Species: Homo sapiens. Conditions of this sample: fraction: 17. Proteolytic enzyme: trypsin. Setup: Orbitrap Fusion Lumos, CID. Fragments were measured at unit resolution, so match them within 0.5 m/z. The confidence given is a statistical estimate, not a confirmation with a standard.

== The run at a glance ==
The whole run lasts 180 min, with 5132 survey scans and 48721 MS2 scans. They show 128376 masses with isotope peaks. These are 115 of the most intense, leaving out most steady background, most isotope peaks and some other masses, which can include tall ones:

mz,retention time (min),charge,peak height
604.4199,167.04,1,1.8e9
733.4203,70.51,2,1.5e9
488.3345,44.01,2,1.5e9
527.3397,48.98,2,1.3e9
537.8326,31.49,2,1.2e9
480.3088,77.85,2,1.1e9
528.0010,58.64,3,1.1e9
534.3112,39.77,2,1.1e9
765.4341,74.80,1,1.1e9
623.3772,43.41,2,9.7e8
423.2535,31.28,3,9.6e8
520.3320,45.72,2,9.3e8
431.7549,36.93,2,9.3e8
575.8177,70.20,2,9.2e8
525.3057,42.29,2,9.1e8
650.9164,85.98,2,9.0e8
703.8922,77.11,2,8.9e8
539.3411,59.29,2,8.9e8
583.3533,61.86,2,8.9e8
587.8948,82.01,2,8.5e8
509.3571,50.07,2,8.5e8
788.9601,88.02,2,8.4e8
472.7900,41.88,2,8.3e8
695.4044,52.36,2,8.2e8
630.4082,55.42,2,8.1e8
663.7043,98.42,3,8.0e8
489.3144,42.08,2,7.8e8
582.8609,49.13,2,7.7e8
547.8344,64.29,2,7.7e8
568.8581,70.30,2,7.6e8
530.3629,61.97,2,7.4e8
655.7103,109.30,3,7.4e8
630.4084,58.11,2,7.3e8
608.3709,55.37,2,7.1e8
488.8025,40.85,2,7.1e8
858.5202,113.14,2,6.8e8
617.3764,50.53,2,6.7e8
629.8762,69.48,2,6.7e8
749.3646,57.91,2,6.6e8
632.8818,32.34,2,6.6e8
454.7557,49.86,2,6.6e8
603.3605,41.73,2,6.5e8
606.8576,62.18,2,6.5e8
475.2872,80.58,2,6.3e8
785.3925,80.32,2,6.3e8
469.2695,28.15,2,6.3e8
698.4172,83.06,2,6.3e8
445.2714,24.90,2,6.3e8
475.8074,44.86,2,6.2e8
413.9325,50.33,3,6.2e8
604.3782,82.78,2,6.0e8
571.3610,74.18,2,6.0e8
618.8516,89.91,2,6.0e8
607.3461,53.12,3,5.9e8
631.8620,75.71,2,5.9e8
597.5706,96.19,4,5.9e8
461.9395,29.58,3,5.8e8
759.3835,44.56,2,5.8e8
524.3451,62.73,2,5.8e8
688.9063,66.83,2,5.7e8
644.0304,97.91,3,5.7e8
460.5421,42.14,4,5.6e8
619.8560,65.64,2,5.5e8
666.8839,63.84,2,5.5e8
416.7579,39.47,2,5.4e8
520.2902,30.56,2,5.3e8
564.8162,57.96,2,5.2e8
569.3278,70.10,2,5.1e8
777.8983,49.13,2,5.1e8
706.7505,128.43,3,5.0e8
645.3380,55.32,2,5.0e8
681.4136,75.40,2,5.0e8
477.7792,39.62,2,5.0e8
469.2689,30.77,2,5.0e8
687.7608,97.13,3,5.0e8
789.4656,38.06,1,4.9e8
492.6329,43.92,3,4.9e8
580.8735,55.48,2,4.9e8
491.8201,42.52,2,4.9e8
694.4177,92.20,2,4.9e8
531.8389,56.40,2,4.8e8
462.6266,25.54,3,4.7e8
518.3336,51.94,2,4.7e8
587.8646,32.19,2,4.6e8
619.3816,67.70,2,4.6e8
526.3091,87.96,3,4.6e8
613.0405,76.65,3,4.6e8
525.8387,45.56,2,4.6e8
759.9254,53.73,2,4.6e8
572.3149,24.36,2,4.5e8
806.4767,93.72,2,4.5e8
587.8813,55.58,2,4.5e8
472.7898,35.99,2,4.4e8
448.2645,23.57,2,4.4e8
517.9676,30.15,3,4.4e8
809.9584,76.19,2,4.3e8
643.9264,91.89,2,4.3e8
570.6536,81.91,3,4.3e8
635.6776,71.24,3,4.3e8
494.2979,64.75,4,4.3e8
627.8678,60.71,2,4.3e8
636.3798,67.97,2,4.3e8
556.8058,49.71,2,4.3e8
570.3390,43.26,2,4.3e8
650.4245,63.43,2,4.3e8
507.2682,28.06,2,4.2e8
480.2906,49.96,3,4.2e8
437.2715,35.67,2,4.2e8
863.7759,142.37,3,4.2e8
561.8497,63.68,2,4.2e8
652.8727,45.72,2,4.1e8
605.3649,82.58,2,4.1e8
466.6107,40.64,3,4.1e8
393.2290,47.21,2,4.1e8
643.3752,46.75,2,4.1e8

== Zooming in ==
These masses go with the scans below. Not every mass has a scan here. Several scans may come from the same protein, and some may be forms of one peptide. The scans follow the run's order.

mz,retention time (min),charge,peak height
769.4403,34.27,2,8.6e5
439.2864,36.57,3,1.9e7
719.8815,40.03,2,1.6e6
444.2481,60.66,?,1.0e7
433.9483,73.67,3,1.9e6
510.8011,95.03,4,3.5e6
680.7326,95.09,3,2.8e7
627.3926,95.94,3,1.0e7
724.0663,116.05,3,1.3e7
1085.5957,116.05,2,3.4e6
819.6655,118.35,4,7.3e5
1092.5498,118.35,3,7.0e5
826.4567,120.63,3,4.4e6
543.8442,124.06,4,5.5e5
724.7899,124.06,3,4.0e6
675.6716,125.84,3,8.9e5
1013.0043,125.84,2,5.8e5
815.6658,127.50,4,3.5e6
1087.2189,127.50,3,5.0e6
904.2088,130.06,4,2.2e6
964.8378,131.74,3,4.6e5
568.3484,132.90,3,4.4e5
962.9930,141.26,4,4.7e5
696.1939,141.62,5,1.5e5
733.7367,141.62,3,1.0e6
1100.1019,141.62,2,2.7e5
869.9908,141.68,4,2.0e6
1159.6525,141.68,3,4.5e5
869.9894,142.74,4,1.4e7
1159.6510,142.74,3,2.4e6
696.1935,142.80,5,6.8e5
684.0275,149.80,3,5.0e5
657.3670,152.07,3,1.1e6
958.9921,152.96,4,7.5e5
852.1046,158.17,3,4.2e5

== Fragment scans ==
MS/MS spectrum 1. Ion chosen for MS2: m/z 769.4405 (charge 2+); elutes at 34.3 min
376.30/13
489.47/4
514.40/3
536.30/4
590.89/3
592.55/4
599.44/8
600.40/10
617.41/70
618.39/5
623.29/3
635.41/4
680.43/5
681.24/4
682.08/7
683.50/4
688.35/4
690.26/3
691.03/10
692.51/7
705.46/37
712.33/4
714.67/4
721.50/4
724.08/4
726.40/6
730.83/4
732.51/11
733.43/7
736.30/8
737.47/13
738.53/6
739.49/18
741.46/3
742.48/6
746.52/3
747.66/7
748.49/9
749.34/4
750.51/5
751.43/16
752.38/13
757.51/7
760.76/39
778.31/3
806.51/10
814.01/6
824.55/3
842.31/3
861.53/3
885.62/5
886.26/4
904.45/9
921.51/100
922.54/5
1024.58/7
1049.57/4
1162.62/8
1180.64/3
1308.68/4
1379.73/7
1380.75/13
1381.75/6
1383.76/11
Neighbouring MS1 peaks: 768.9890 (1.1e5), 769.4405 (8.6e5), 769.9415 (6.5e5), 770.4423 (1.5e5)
Fragment matches:
376.30,y1 +K(+229.16)
489.47,y2 +L
617.41,y3 +Q
732.51,y4 +D
861.53,y5 +E
1024.58,y6 +Y
1180.64,y7 +R
590.89,y7++
514.40,b2 +(+229.16)-QR
806.51,b4 +YE
921.51,b5 +D
1049.57,b6 +Q
599.44,y3-H2O
600.40,y3-NH3
904.45,b5-NH3
760.76,prec-H2O++
618.39,y3 M+1
733.43,y4 M+1
922.54,b5 M+1
Hits: {"(+229.16)-QRYEDQLK(+229.16)": "confident, 99%"}
Source protein: ATPase family AAA domain-containing protein 3B (ATAD3B, Q5T9A4) (or a close relative)

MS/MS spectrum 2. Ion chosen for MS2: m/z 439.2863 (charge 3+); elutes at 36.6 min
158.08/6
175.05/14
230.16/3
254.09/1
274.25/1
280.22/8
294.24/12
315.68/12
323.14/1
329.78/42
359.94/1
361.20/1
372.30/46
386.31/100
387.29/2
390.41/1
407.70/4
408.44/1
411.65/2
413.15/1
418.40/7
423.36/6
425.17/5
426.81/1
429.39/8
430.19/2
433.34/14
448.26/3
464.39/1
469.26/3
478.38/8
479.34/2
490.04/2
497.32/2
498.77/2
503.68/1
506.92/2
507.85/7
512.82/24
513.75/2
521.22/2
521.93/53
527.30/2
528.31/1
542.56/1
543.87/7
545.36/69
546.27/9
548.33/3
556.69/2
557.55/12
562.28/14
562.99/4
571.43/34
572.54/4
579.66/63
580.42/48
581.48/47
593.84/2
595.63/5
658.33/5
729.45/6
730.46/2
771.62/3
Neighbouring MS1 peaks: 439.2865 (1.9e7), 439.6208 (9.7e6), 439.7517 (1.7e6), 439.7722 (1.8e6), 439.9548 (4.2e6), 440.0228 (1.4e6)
Fragment matches:
175.05,y1 +R
448.26,y4 +SSV
545.36,y5 +P
729.45,y7 +AI
294.24,b1++ +(+229.16)-K(+229.16)
771.62,b3 +AI
386.31,b3++
478.38,b5++ +PS
521.93,b6++ +S
571.43,b7++ +V
158.08,y1-NH3
512.82,b6-H2O++
562.28,b7-H2O++
329.78,y6++ or b2++
433.34,prec-H2O+++
546.27,y5 M+1
730.46,y7 M+1
Hits: {"(+229.16)-K(+229.16)AIPSSVR": "confident, 99%"}
Source protein: Disks large-associated protein 5 (DLGAP5, Q15398)

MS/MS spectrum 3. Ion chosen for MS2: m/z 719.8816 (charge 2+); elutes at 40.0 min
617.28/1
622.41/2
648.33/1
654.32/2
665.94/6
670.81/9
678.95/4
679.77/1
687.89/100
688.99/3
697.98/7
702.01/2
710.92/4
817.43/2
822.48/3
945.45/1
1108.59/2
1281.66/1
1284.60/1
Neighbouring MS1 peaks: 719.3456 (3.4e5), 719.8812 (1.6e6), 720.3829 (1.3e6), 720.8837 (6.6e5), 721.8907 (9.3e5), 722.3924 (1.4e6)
Fragment matches:
622.41,b3 +(+229.16)-TYQ
822.48,b5 +VT
710.92,prec-H2O++
Hits: {"(+229.16)-TYQVTPM(+15.99)TPR": "probable, 90%"}
Source protein: Disks large-associated protein 5 (DLGAP5, Q15398)

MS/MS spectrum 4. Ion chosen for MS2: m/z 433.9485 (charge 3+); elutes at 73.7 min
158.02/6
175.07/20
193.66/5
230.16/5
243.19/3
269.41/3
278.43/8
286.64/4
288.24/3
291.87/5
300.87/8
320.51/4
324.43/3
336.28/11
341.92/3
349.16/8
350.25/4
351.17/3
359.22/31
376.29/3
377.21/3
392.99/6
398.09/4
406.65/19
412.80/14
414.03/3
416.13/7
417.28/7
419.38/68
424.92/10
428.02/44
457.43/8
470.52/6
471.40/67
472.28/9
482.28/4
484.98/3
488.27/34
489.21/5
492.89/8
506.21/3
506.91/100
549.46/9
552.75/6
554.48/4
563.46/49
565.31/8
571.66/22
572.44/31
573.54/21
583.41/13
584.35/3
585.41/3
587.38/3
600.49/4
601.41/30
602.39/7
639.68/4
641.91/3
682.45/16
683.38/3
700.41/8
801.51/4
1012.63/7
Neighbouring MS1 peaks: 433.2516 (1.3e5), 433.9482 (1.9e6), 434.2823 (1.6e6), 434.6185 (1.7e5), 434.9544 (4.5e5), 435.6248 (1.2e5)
Fragment matches:
175.07,y1 +R
288.24,y2 +L
359.22,y3 +A
488.27,y4 +E
601.41,y5 +L
700.41,y6 +V
801.51,y7 +T
600.49,b3 +(+229.16)-RIT
300.87,b3++
406.65,b5++ +VL
1012.63,b7 +EA
506.91,b7++
563.46,b8++ +L
482.28,b2-NH3
572.44,a3
471.40,b6++ or a2
583.41,b3-NH3 or y5-H2O
682.45,y6-H2O or b4-NH3
428.02,prec-H2O+++
489.21,y4 M+1
602.39,y5 M+1
Hits: {"(+229.16)-RITVLEALR": "confident, 99%"}
Source protein: ATPase family AAA domain-containing protein 3B (ATAD3B, Q5T9A4) (or a close relative)

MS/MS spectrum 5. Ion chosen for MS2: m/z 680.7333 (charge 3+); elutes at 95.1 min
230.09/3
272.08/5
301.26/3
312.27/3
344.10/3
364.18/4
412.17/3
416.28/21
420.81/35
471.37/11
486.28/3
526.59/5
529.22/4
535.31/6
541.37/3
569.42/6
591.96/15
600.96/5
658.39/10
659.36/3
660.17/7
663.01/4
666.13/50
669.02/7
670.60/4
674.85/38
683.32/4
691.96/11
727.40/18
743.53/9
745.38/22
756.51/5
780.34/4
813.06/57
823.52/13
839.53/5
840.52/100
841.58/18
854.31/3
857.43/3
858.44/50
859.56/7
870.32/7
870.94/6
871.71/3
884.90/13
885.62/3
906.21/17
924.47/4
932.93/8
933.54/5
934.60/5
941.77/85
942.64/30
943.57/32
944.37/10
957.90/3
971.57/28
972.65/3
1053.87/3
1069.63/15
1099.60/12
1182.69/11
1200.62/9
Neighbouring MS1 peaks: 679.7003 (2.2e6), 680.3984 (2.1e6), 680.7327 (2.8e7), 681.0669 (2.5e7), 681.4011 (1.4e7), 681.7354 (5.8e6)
Fragment matches:
272.08,y2 +PR
743.53,y5 +GGK(+229.16)
840.52,y6 +P
420.81,y6++
941.77,y7 +T
471.37,y7++
1069.63,y8 +Q
535.31,y8++
1182.69,y9 +L
691.96,y11++ +SL
756.51,y12++ +E
813.06,y13++ +L
301.26,b1 +(+229.16)-A
416.28,b2 +D
529.22,b3 +L
658.39,b4 +E
745.38,b5 +S
858.44,b6 +L
971.57,b7 +L
486.28,b7++
1099.60,b8 +Q
1200.62,b9 +T
600.96,b9++
884.90,b13++
933.54,b14++ +P
823.52,y6-NH3
727.40,b5-H2O
541.37,b8-H2O++
591.96,y9++ or b9-H2O++
674.85,prec-H2O+++
659.36,b4 M+1
841.58,y6 M+1
859.56,b6 M+1
942.64,y7 M+1
972.65,b7 M+1
Hits: {"(+229.16)-ADLESLLQTPGGK(+229.16)PR": "confident, 99%"}
Source protein: Condensin-2 complex subunit G2 (NCAPG2, Q86XI2)

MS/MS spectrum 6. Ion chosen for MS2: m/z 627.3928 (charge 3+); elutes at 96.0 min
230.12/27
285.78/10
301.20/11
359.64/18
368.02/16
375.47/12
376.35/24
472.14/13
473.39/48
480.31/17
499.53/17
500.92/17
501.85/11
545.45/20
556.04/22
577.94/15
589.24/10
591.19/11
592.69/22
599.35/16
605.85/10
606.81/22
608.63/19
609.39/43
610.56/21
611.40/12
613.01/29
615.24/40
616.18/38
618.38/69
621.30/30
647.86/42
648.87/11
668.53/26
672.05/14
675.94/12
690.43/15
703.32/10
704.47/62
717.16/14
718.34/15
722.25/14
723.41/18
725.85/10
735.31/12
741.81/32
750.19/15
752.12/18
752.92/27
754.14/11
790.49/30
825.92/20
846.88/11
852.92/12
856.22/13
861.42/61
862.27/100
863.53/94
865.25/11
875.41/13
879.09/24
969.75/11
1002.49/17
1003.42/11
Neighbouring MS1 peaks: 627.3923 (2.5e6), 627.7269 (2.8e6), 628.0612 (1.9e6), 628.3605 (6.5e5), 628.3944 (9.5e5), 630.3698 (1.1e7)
Fragment matches:
376.35,y1 +K(+229.16)
473.39,y2 +P
668.53,y8++
301.20,b1 +(+229.16)-A
545.45,b3 +ML
647.86,b8++
704.47,b9++ +I
752.92,b10++ +P
790.49,b6 or y10++
Hits: {"(+229.16)-AMLSTGFK(+229.16)IPK(+229.16)": "confident, 99%"}
Source protein: Multifunctional protein CAD (CAD, P27708)

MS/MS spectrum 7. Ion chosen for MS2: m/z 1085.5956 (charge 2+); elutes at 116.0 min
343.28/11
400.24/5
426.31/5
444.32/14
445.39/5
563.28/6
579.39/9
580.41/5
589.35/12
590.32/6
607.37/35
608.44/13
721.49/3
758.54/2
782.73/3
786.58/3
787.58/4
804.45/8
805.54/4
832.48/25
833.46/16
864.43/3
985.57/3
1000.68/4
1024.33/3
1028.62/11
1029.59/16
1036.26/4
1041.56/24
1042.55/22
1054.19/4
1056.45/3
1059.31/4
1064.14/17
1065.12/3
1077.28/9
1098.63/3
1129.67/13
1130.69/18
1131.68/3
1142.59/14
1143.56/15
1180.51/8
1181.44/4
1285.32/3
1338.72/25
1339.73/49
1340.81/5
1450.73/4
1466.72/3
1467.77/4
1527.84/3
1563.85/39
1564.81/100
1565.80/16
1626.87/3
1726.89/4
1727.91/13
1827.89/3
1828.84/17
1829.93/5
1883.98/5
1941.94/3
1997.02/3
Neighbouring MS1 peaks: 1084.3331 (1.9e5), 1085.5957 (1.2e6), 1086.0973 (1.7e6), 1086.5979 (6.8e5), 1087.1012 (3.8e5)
Fragment matches:
758.54,y6
1041.56,y8 +PW
1142.59,y9 +T
1338.72,y11 +PV
1466.72,y12 +Q
1563.85,y13 +P
1726.89,y14 +Y
1827.89,y15 +T
343.28,b1 +(+229.16)-L
444.32,b2 +T
607.37,b3 +Y
832.48,b5 +PQ
1028.62,b7 +PV
1129.67,b8 +T
400.24,y3-NH3
426.31,b2-H2O
589.35,b3-H2O
579.39,a3
804.45,a5
1000.68,a7
445.39,b2 M+1
608.44,b3 M+1
833.46,b5 M+1
Hits: {"(+229.16)-LTYPQPVTPWNVQELR": "confident, 99%"}
Source protein: DNA-directed RNA polymerase I subunit RPA1 (POLR1A, O95602)

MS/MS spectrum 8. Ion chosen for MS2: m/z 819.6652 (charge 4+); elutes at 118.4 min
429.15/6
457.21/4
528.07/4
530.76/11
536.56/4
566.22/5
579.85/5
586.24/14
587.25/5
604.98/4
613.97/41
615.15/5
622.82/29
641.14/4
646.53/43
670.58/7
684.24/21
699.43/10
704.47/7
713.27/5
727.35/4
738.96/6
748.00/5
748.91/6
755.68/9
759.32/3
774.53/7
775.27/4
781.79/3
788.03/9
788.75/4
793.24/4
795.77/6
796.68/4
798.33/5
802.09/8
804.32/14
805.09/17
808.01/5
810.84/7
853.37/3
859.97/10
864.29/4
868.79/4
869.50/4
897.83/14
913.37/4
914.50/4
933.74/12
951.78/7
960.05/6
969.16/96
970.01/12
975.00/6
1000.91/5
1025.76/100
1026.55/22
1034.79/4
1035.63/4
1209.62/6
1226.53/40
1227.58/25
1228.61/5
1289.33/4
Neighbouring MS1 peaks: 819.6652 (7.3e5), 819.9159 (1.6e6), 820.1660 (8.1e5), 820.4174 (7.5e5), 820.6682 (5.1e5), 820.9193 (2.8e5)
Fragment matches:
586.24,y4
699.43,y5 +L
798.33,y6 +V
913.37,y7 +D
1226.53,y10 +PDT
613.97,y10++
804.32,b10++
933.74,b12++ +EE
969.16,b13++ +A
1025.76,b14++ +L
1289.33,b19++
587.25,y4 M+1
1227.58,y10 M+1
Hits: {"(+229.16)-GTK(+229.16)QEEFESIEEALPDTDVLYM(+15.99)TR": "confident, 99%"}
Source protein: Multifunctional protein CAD (CAD, P27708)

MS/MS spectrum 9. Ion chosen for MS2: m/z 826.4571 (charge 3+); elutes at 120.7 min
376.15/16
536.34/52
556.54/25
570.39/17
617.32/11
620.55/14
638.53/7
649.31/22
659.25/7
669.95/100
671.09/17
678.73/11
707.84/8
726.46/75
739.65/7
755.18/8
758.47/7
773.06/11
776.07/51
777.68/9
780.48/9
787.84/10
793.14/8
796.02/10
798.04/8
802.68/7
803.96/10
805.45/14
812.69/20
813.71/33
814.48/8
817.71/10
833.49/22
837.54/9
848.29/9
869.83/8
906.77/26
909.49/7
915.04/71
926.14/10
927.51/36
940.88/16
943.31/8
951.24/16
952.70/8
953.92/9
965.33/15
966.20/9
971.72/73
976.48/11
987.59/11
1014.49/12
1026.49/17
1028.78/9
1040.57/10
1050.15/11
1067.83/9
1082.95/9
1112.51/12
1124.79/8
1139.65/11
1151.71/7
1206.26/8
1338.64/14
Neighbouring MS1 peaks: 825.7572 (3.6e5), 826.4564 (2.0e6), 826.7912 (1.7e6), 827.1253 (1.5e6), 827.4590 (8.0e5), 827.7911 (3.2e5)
Fragment matches:
376.15,y1 +K(+229.16)
536.34,y2 +C(+57.02)
649.31,y3 +L
927.51,y5 +DY
1026.49,y6 +V
1139.65,y7 +I
570.39,y7++
953.92,y14++
1040.57,b7
556.54,b8++ +A
1338.64,b10 +QV
669.95,b10++
726.46,b11++ +I
776.07,b12++ +V
833.49,b13++ +D
915.04,b14++ +Y
971.72,b15++ +L
909.49,y5-H2O
Hits: {"(+229.16)-VNQNNLQAQVIVDYLC(+57.02)K(+229.16)": "confident, 99%"}
Source protein: FAST kinase domain-containing protein 5, mitochondrial (FASTKD5, Q7L8L6)

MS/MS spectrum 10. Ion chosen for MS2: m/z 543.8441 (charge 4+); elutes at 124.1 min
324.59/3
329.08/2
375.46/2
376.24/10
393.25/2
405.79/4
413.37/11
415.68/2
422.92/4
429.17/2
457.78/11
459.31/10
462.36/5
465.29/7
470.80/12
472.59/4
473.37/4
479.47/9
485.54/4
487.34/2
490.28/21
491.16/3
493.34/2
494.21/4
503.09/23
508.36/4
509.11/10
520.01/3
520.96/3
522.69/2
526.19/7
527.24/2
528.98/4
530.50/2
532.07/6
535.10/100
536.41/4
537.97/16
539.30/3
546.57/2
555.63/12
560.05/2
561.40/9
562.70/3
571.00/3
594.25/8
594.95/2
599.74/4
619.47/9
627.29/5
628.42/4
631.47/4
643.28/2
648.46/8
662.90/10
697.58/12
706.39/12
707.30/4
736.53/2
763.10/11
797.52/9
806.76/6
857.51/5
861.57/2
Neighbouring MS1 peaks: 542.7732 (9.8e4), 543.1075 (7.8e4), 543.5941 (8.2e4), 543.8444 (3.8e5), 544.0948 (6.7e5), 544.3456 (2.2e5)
Fragment matches:
376.24,y1 +K(+229.16)
490.28,y2 +N
561.40,y3 +A
648.46,y4 +S
457.78,b4++
619.47,b7++ +PLL
662.90,b8++ +S
706.39,b9++ +S
763.10,b10++ +L
459.31,y7-H2O++
697.58,b9-H2O++
797.52,b11-H2O++
491.16,y2 M+1
Hits: {"(+229.16)-VDLK(+229.16)PLLSSLSANK(+229.16)": "confident, 99%"}
Source protein: Eukaryotic translation initiation factor 4E transporter (EIF4ENIF1, Q9NRA8)

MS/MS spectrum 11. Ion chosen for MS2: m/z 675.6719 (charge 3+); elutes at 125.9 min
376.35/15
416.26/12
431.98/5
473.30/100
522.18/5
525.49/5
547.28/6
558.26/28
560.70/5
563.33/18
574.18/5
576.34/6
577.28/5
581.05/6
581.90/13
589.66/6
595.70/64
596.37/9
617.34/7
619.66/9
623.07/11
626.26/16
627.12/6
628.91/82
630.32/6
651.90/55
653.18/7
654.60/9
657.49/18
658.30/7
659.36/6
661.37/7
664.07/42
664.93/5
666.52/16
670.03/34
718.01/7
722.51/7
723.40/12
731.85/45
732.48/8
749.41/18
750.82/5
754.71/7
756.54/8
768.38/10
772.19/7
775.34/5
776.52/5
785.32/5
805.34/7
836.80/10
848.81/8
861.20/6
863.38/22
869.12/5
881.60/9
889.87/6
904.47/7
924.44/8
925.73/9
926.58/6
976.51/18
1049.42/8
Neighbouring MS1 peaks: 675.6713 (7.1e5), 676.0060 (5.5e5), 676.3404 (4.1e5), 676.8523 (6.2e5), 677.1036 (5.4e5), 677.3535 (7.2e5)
Fragment matches:
416.26,y3 +QLR
563.33,y4 +F
749.41,y5 +W
863.38,y6 +N
1049.42,y7 +W
525.49,y7++
626.26,y9++ +SN
547.28,b3 +(+229.16)-STE
775.34,b5 +LD
976.51,b7 +SN
581.90,b8++ +W
731.85,b10++ +NW
805.34,b11++ +F
670.03,prec-H2O+++
Hits: {"(+229.16)-STELDSNWNWFQLR": "confident, 99%"}
Source protein: ADP-ribosylation factor GTPase-activating protein 2 (ARFGAP2, Q8N6H7)

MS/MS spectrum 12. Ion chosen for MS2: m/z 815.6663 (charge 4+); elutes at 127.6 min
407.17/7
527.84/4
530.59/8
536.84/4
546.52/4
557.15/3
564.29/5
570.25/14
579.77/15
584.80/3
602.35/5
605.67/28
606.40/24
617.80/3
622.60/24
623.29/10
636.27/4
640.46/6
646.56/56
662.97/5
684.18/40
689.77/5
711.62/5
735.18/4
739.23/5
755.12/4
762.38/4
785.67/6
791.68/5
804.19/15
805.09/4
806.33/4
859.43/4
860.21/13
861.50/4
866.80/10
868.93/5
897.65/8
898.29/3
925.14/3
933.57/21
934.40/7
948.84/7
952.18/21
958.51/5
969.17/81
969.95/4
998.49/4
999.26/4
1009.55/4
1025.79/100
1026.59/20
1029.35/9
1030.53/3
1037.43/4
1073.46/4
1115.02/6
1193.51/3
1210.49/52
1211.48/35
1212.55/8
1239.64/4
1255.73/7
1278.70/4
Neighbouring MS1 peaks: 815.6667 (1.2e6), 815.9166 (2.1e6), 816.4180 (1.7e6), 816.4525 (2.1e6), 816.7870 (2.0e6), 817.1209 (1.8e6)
Relative to scan 8, this peptide measures about 16.00 Da lighter. Shared peaks include scan 8's b12++, b13++ and b14++. Moved by the same mass, divided by the ion's charge: scan 8's y4 to 570.25, y7 to 897.65, y10 to 1210.49, y10++ to 605.67.
Fragment matches:
407.17,y3 +MTR
570.25,y4 +Y
897.65,y7 +DVL
998.49,y8 +T
1210.49,y10 +PD
605.67,y10++
762.38,y13++ +EAL
1278.70,b7
933.57,b12++
969.17,b13++ +A
1025.79,b14++ +L
1239.64,b18++
1211.48,y10 M+1
Hits: {"(+229.16)-GTK(+229.16)QEEFESIEEALPDTDVLYMTR": "confident, 99%"}
Source protein: Multifunctional protein CAD (CAD, P27708)

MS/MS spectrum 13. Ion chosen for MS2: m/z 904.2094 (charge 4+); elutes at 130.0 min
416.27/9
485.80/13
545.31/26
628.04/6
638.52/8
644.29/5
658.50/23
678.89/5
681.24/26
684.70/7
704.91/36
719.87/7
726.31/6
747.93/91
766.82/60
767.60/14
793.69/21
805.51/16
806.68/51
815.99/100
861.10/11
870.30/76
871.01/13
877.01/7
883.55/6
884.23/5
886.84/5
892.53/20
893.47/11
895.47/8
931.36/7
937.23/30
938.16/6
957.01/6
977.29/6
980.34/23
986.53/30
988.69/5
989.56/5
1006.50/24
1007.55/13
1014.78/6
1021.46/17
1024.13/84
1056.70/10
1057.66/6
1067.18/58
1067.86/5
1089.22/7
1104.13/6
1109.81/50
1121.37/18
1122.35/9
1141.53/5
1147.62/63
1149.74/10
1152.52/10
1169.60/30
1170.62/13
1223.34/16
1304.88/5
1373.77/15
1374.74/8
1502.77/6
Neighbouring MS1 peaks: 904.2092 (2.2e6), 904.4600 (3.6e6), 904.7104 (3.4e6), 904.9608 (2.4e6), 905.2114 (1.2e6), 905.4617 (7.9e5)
Fragment matches:
416.27,y3 +QLR
545.31,y4 +E
658.50,y5 +L
805.51,y6 +F
892.53,y7 +S
1006.50,y8 +N
1169.60,y9 +Y
1373.77,y11 +GF
1502.77,y12 +E
485.80,b5++
628.04,b7++ +FH
719.87,b9++ +LA
793.69,b10++ +M(+15.99)
957.01,b13++ +PTE
1021.46,b14++ +Q
681.24,b14+++
1056.70,b15++ +A
704.91,b15+++
1121.37,b16++ +E
747.93,b16+++
1149.74,b17++ +G
766.82,b17+++
1223.34,b18++ +F
815.99,b18+++
1304.88,b19++ +Y
870.30,b19+++
937.23,b21+++ +NS
986.53,b22+++ +F
1024.13,b23+++ +L
1067.18,b24+++ +E
1109.81,b25+++ +Q
1147.62,b26+++ +L
1152.52,y9-NH3
893.47,y7 M+1
1007.55,y8 M+1
1170.62,y9 M+1
1374.74,y11 M+1
Hits: {"(+229.16)-GNK(+229.16)PDFHLAM(+15.99)PTEQAEGFYNSFLEQLR": "confident, 99%"}
Source protein: D-aminoacyl-tRNA deacylase 1 (DTD1, Q8TEA8)

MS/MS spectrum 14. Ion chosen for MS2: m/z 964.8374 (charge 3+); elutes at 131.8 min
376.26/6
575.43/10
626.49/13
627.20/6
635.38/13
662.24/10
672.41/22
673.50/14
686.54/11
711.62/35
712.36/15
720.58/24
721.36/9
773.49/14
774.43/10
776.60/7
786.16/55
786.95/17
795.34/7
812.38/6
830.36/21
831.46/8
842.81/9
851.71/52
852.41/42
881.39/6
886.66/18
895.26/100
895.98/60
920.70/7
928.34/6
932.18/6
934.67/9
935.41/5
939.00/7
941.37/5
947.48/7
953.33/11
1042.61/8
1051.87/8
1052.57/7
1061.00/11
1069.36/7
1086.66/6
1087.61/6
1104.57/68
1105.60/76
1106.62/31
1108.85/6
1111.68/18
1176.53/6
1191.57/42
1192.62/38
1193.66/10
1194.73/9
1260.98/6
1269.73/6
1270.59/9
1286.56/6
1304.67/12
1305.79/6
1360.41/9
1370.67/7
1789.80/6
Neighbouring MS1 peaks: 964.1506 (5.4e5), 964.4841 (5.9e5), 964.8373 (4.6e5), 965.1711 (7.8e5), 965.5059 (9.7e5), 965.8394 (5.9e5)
Fragment matches:
575.43,y5
672.41,y6 +P
773.49,y7 +T
1104.57,y10 +PSF
1191.57,y11 +S
1304.67,y12 +L
662.24,b5
830.36,b7 +PA
1069.36,b10 +PAA
1269.73,b12 +SI
635.38,b12++
1370.67,b13 +T
795.34,b15++ +SM
851.71,b16++ +L
895.26,b17++ +S
1061.00,b20++ +PSF
1086.66,y10-H2O
1087.61,y10-NH3
939.00,y18-H2O++
1052.57,b10-NH3
720.58,b14-H2O++
786.16,b15-H2O++
934.67,b18-H2O++
831.46,b7 M+1
1192.62,y11 M+1
1305.79,y12 M+1
Hits: {"(+229.16)-GNSSSPAPAASITSMLSPSFTPTSVIR": "probable, 90%"}
Source protein: Eukaryotic translation initiation factor 4E transporter (EIF4ENIF1, Q9NRA8)

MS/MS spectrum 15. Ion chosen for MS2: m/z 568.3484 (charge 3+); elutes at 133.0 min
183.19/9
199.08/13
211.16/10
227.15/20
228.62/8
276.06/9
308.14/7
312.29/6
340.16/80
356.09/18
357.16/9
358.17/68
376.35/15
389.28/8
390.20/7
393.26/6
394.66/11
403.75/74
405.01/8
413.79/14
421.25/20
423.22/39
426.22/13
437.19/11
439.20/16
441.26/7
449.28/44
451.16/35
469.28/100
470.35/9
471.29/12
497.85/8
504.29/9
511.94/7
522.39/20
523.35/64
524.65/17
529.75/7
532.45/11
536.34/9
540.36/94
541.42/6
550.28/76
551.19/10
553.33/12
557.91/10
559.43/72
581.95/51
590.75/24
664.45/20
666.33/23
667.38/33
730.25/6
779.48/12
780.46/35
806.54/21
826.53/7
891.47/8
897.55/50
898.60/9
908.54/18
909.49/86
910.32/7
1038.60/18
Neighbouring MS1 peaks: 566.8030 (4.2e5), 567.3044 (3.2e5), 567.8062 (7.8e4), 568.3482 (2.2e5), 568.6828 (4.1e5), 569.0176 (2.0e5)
Fragment matches:
376.35,y1 +K(+229.16)
523.35,y2 +F
806.54,y5 +PSV
403.75,y5++
439.20,y6++ +A
826.53,b5
413.79,b5++
897.55,b6 +A
449.28,b6++
497.85,b7++ +P
590.75,b9++ +SV
664.45,b10++ +F
358.17,y1-H2O
405.01,b5-H2O++
532.45,b8-H2O++
581.95,b9-H2O++
898.60,b6 M+1
Hits: {"(+229.16)-IPC(+57.02)LLAPSVFK(+229.16)": "probable, 90%"}
Source protein: Protein BANP (BANP, Q8N9N5)

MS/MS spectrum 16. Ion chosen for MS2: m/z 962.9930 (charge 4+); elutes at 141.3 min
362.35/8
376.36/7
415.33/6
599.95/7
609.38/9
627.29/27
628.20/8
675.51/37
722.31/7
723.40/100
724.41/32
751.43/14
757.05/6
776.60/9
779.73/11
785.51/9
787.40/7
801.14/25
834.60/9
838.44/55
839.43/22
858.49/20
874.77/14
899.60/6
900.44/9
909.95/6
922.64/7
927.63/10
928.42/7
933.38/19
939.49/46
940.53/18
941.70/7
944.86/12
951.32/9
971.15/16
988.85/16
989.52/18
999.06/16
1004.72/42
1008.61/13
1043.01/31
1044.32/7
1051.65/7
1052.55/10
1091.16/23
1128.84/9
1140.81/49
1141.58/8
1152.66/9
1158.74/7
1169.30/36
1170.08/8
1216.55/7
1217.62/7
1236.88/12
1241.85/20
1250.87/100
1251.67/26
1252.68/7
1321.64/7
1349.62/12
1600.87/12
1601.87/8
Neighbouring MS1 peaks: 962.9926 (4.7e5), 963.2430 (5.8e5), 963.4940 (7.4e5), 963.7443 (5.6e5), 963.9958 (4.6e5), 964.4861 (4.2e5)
Fragment matches:
376.36,y1 +K(+229.16)
723.40,y4 +PSY
362.35,y4++
838.44,y5 +D
939.49,y6 +T
1052.55,y7 +L
1349.62,y10 +PEA
675.51,y10++
757.05,y11++ +Y
785.51,y12++ +G
1051.65,y17++
415.33,b2 +(+229.16)-GQ
787.40,b6
858.49,b7 +A
1044.32,b9 +VS
1216.55,b11 +TA
751.43,b14++ +GEV
1600.87,b15 +V
801.14,b15++
874.77,b16++ +F
988.85,b18++ +QT
1091.16,b20++ +GM(+15.99)
1140.81,b21++ +V
1169.30,b22++ +G
1250.87,b23++ +Y
609.38,y3-NH3
1008.61,b19-H2O++
1241.85,b23-H2O++
724.41,y4 M+1
839.43,y5 M+1
1217.62,b11 M+1
1601.87,b15 M+1
Hits: {"(+229.16)-GQPFGAAVSTAGEVVFQTGM(+15.99)VGYPEALTDPSYK(+229.16)": "confident, 99%"}
Source protein: Multifunctional protein CAD (CAD, P27708)

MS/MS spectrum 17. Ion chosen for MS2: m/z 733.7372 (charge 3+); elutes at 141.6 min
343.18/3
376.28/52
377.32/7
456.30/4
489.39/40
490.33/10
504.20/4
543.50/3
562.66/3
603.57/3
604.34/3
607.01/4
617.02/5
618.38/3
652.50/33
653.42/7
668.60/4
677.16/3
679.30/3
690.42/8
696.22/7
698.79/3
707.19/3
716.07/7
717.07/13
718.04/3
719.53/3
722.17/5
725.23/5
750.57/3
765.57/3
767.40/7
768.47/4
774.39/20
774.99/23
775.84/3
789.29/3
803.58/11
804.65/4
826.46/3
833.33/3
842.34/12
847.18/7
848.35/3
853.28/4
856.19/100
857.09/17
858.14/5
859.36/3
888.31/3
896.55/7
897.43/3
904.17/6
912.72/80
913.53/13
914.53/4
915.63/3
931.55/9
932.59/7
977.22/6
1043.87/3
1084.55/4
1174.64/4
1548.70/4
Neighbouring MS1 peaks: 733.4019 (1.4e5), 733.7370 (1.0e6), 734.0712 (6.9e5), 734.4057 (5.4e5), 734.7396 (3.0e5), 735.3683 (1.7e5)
Fragment matches:
376.28,y1 +K(+229.16)
489.39,y2 +L
767.40,y4 +DY
896.55,y5 +E
698.79,y9++
343.18,b1 +(+229.16)-I
456.30,b2 +L
543.50,b3 +S
690.42,b4 +F
803.58,b5 +I
931.55,b6 +Q
1174.64,b8 +DQ
717.07,b10++ +EE
774.39,b11++ +D
856.19,b12++ +Y
912.72,b13++ +L
652.50,y3 or b9++
377.32,y1 M+1
490.33,y2 M+1
768.47,y4 M+1
804.65,b5 M+1
897.43,y5 M+1
Hits: {"(+229.16)-ILSFIQDQEEDYLK(+229.16)": "confident, 99%"}
Source protein: Condensin-2 complex subunit G2 (NCAPG2, Q86XI2)

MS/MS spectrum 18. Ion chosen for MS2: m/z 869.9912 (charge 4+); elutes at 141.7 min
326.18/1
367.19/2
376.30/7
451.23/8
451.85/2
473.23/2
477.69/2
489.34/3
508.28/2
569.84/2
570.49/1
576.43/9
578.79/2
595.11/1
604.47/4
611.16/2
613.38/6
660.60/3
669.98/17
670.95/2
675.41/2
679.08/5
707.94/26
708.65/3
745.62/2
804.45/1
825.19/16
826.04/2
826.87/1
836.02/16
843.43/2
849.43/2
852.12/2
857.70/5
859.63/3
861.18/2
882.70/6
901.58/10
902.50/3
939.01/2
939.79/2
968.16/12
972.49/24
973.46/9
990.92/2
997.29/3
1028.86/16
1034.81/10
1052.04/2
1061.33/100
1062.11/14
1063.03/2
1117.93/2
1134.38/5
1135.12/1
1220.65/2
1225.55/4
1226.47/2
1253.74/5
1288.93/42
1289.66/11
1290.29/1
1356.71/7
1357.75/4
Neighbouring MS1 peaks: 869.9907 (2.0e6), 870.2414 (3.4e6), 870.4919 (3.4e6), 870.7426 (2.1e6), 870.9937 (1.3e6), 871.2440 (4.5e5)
Fragment matches:
376.30,y1 +K(+229.16)
489.34,y2 +I
576.43,y3 +S
901.58,y6 +PEV
451.23,y6++
825.19,y13++
882.70,y14++ +D
1061.33,y17++ +PFL
707.94,y17+++
836.02,y21+++
843.43,b6
972.49,b7 +E
1356.71,b11
857.70,b14++ +PFL
1134.38,b19++
1288.93,b22++ +PLV
1225.55,b10-H2O
902.50,y6 M+1
973.46,b7 M+1
1226.47,b10-H2O M+1
1357.75,b11 M+1
Hits: {"(+229.16)-LVQN(+0.98)GTEPSSLPFLDPNARPLVPEVSIK(+229.16)": "probable, 95%"}
Source protein: Multifunctional protein CAD (CAD, P27708)

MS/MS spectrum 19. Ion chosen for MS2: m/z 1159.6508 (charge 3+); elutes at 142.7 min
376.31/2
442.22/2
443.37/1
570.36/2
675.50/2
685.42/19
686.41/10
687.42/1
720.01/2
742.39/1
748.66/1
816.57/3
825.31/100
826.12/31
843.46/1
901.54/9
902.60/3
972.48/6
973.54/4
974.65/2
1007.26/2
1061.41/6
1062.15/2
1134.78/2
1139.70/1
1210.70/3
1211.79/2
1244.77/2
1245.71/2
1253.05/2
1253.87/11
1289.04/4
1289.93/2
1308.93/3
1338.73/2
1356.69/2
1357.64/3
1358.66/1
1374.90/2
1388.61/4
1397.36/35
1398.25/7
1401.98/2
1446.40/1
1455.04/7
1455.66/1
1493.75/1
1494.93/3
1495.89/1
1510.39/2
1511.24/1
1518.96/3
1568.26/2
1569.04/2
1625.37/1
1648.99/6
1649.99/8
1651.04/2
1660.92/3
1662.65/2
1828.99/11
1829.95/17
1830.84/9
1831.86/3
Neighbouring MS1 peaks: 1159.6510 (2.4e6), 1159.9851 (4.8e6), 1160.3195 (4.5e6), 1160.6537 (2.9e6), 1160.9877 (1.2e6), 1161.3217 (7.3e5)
The same neutral mass as scan 18, in a different charge state. Shared peaks include scan 18's b6, b7, b11, b22++, y1, y6, y13++ and y17++.
Fragment matches:
376.31,y1 +K(+229.16)
675.50,y4 +VSI
901.54,y6 +PE
1210.70,y9 +PLV
1648.99,y13
825.31,y13++
1061.41,y17++
442.22,b2 +(+229.16)-LV
570.36,b3 +Q
685.42,b4 +N(+0.98)
742.39,b5 +G
843.46,b6 +T
972.48,b7 +E
1356.69,b11
1828.99,b15
1289.04,b22++
1494.93,b26++
1308.93,y22-H2O++
686.41,b4 M+1
902.60,y6 M+1
973.54,b7 M+1
1211.79,y9 M+1
Hits: {"(+229.16)-LVQN(+0.98)GTEPSSLPFLDPNARPLVPEVSIK(+229.16)": "confident, 98%"}
Source protein: Multifunctional protein CAD (CAD, P27708)

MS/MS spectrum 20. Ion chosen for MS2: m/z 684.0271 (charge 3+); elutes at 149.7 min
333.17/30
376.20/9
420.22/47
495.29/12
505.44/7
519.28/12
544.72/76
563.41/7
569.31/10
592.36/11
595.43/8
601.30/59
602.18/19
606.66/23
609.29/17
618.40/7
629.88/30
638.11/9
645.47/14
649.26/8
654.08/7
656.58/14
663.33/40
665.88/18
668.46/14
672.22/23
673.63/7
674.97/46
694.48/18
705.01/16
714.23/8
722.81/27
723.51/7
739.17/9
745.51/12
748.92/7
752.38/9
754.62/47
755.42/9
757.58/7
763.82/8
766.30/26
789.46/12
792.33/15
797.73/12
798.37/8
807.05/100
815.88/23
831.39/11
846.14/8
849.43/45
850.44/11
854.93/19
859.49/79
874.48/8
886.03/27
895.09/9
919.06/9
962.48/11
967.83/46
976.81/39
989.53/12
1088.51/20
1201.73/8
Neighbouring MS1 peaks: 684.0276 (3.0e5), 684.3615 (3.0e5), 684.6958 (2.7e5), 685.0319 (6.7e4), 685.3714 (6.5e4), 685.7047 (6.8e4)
Fragment matches:
333.17,y3 +ASR
420.22,y4 +S
519.28,y5 +V
663.33,y7 +GS
792.33,y8 +E
849.43,y9 +G
962.48,y10 +L
745.51,b5
874.48,b6 +E
989.53,b7 +D
1088.51,b8 +V
1201.73,b9 +L
601.30,b9++
629.88,b10++ +G
694.48,b11++ +E
722.81,b12++ +G
815.88,b14++ +SV
859.49,b15++ +S
895.09,b16++ +A
831.39,y9-H2O
592.36,b9-H2O++
757.58,b13-H2O++
807.05,b14-H2O++
886.03,b16-H2O++
766.30,b13++ or y15-H2O++
850.44,y9 M+1
Hits: {"(+229.16)-LASMIEDVLGEGSVSASR": "confident, 99%"}
Source protein: Eukaryotic translation initiation factor 4E transporter (EIF4ENIF1, Q9NRA8)

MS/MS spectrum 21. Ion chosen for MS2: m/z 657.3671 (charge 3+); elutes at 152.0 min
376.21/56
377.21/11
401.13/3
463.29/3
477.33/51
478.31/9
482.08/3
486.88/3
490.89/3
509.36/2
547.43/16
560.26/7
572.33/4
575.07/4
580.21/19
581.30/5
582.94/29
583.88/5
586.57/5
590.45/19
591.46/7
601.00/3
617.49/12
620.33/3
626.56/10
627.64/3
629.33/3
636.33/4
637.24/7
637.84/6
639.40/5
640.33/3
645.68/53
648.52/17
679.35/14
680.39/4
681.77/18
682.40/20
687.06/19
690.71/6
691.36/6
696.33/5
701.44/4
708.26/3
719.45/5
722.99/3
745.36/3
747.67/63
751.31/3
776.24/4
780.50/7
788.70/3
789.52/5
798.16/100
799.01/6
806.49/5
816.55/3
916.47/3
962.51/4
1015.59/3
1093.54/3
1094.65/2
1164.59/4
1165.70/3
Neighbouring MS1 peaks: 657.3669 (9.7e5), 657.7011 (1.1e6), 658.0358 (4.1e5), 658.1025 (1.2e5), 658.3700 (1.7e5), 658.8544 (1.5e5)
Fragment matches:
376.21,y1 +K(+229.16)
477.33,y2 +T
590.45,y3 +L
719.45,y4 +E
806.49,y5 +S
509.36,b3 +(+229.16)-AGC(+47.98)
580.21,b4 +A
679.35,b5 +V
780.50,b6 +T
1093.54,b9 +SLL
547.43,b9++
1164.59,b10 +A
582.94,b10++
626.56,b11++ +S
747.67,b13++ +EL
798.16,b14++ +T
701.44,y4-H2O
687.06,y11-H2O++
962.51,b8-H2O
617.49,b11-H2O++
681.77,b12-H2O++
377.21,y1 M+1
478.31,y2 M+1
581.30,b4 M+1
591.46,y3 M+1
680.39,b5 M+1
1094.65,b9 M+1
1165.70,b10 M+1
Hits: {"(+229.16)-AGC(+47.98)AVTSLLASELTK(+229.16)": "probable, 85%"}
Source protein: Protein diaphanous homolog 1 (DIAPH1, O60610)

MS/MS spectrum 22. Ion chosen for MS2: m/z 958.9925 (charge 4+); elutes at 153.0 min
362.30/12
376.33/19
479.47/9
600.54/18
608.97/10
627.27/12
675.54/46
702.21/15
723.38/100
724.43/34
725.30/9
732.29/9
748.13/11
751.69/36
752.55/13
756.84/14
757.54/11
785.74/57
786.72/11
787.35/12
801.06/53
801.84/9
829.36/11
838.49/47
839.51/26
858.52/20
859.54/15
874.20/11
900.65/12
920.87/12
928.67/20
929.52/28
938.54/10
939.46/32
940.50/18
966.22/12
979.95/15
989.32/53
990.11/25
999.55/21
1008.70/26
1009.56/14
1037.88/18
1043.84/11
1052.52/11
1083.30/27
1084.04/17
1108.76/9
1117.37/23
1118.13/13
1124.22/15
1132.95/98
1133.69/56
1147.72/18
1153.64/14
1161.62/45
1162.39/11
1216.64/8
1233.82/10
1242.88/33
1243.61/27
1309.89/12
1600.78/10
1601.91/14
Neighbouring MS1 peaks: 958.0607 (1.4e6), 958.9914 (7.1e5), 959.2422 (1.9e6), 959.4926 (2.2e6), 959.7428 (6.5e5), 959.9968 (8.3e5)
Compared with scan 16, the neutral mass is about 16.00 Da lighter. Recurring here: that scan's y1, y4, y4++, y5, y6, y7, y10++ and y12++. Moved by the same mass, divided by the ion's charge: that scan's b20++ to 1083.30, b21++ to 1132.95, b23++ to 1242.88, y17++ to 1043.84.
Fragment matches:
376.33,y1 +K(+229.16)
723.38,y4 +PSY
362.30,y4++
838.49,y5 +D
939.46,y6 +T
1052.52,y7 +L
675.54,y10++ +PEA
785.74,y12++ +GY
900.65,y14++ +MV
1043.84,y17++ +QTG
1117.37,y18++ +F
787.35,b6
858.52,b7 +A
479.47,b8++ +V
1216.64,b11 +STA
608.97,b11++
1600.78,b15
801.06,b15++
938.54,b17++ +FQ
989.32,b18++ +T
1083.30,b20++ +GM
1132.95,b21++ +V
1242.88,b23++ +GY
1008.70,b19-H2O++
1233.82,b23-H2O++
979.95,y16++ or b18-H2O++
724.43,y4 M+1
839.51,y5 M+1
Hits: {"(+229.16)-GQPFGAAVSTAGEVVFQTGMVGYPEALTDPSYK(+229.16)": "confident, 99%"}
Source protein: Multifunctional protein CAD (CAD, P27708)

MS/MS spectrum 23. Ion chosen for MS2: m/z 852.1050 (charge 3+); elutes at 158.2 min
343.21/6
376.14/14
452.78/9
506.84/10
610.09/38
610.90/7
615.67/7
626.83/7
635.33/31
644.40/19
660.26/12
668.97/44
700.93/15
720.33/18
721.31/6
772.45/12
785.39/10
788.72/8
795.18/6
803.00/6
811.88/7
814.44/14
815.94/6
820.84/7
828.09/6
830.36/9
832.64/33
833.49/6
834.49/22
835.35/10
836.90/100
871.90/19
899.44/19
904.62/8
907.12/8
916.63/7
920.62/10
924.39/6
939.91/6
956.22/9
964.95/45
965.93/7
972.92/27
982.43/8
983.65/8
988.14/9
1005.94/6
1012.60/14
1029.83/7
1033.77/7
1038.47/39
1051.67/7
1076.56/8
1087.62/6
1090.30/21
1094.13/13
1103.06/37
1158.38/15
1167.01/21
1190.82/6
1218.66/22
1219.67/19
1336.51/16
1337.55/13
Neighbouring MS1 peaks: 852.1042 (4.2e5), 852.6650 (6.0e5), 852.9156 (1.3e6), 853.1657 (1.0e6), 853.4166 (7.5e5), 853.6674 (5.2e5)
Fragment matches:
376.14,y3 +NSR
720.33,y6 +C(+57.02)AI
835.35,y7 +D
982.43,y8 +F
1336.51,y11 +PEQ
668.97,y11++
833.49,b5
904.62,b6 +A
452.78,b6++
1218.66,b9 +SNL
610.09,b9++
1090.30,b17++
1087.62,b8-H2O
660.26,y11-NH3++ or y11-H2O++
721.31,y6 M+1
1219.67,b9 M+1
1337.55,y11 M+1
Hits: {"(+229.16)-FMLVLASNLPEQFDC(+57.02)AINSR": "probable, 90%"}
Source protein: ATPase family AAA domain-containing protein 3B (ATAD3B, Q5T9A4)

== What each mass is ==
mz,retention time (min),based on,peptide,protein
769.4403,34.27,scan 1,(+229.16)-QRYEDQLK(+229.16),ATAD3B (or a close relative)
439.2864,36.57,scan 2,(+229.16)-K(+229.16)AIPSSVR,DLGAP5
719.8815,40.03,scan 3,(+229.16)-TYQVTPM(+15.99)TPR,DLGAP5
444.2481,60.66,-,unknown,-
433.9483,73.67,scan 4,(+229.16)-RITVLEALR,ATAD3B (or a close relative)
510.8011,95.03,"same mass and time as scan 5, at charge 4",(+229.16)-ADLESLLQTPGGK(+229.16)PR,NCAPG2
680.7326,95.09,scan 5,(+229.16)-ADLESLLQTPGGK(+229.16)PR,NCAPG2
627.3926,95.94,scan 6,(+229.16)-AMLSTGFK(+229.16)IPK(+229.16),CAD
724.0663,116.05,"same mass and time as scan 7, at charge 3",(+229.16)-LTYPQPVTPWNVQELR,POLR1A
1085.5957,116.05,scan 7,(+229.16)-LTYPQPVTPWNVQELR,POLR1A
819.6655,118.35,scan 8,(+229.16)-GTK(+229.16)QEEFESIEEALPDTDVLYM(+15.99)TR,CAD
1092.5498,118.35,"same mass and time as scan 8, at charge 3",(+229.16)-GTK(+229.16)QEEFESIEEALPDTDVLYM(+15.99)TR,CAD
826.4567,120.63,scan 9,(+229.16)-VNQNNLQAQVIVDYLC(+57.02)K(+229.16),FASTKD5
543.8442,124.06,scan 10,(+229.16)-VDLK(+229.16)PLLSSLSANK(+229.16),EIF4ENIF1
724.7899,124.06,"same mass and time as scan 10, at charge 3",(+229.16)-VDLK(+229.16)PLLSSLSANK(+229.16),EIF4ENIF1
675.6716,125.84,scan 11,(+229.16)-STELDSNWNWFQLR,ARFGAP2
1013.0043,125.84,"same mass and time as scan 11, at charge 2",(+229.16)-STELDSNWNWFQLR,ARFGAP2
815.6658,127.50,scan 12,(+229.16)-GTK(+229.16)QEEFESIEEALPDTDVLYMTR,CAD
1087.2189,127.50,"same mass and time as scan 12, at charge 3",(+229.16)-GTK(+229.16)QEEFESIEEALPDTDVLYMTR,CAD
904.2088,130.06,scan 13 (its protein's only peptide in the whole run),(+229.16)-GNK(+229.16)PDFHLAM(+15.99)PTEQAEGFYNSFLEQLR,DTD1 (rests on one peptide)
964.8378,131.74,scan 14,(+229.16)-GNSSSPAPAASITSMLSPSFTPTSVIR,EIF4ENIF1
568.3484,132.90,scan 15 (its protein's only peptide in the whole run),(+229.16)-IPC(+57.02)LLAPSVFK(+229.16),BANP (rests on one peptide)
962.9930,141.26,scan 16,(+229.16)-GQPFGAAVSTAGEVVFQTGM(+15.99)VGYPEALTDPSYK(+229.16),CAD
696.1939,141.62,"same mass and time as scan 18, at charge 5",(+229.16)-LVQN(+0.98)GTEPSSLPFLDPNARPLVPEVSIK(+229.16),CAD
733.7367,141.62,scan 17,(+229.16)-ILSFIQDQEEDYLK(+229.16),NCAPG2
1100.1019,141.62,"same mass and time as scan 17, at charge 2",(+229.16)-ILSFIQDQEEDYLK(+229.16),NCAPG2
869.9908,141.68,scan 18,(+229.16)-LVQN(+0.98)GTEPSSLPFLDPNARPLVPEVSIK(+229.16),CAD
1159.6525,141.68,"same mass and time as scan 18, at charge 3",(+229.16)-LVQN(+0.98)GTEPSSLPFLDPNARPLVPEVSIK(+229.16),CAD
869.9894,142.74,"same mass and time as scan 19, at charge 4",(+229.16)-LVQN(+0.98)GTEPSSLPFLDPNARPLVPEVSIK(+229.16),CAD
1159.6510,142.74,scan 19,(+229.16)-LVQN(+0.98)GTEPSSLPFLDPNARPLVPEVSIK(+229.16),CAD
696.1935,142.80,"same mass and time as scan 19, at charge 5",(+229.16)-LVQN(+0.98)GTEPSSLPFLDPNARPLVPEVSIK(+229.16),CAD
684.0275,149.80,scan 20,(+229.16)-LASMIEDVLGEGSVSASR,EIF4ENIF1
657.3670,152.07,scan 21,(+229.16)-AGC(+47.98)AVTSLLASELTK(+229.16),DIAPH1
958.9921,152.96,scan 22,(+229.16)-GQPFGAAVSTAGEVVFQTGMVGYPEALTDPSYK(+229.16),CAD
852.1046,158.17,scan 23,(+229.16)-FMLVLASNLPEQFDC(+57.02)AINSR,ATAD3B

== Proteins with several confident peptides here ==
- Scans 1, 4 and 23: 3 peptides of ATPase family AAA domain-containing protein 3B (ATAD3B, Q5T9A4). These scans cover residues 139-146, 290-298 and 447-466 of its 648 residues. 2 of the peptides could also come from a close relative.
- Scans 2 and 3: 2 peptides of Disks large-associated protein 5 (DLGAP5, Q15398). These scans cover residues 144-151 and 322-331 of its 846 residues.
- Scans 5 and 17: 2 peptides of Condensin-2 complex subunit G2 (NCAPG2, Q86XI2). These scans cover residues 797-811 and 858-871 of its 1143 residues.
- Scans 6, 8, 12, 16, 18, 19 and 22: 4 peptides of Multifunctional protein CAD (CAD, P27708). These scans cover residues 14-46, 138-165, 1302-1312 and 2123-2146 of its 2225 residues.
- Scans 10, 14 and 20: 3 peptides of Eukaryotic translation initiation factor 4E transporter (EIF4ENIF1, Q9NRA8). These scans cover residues 319-336, 407-420 and 677-703 of its 985 residues.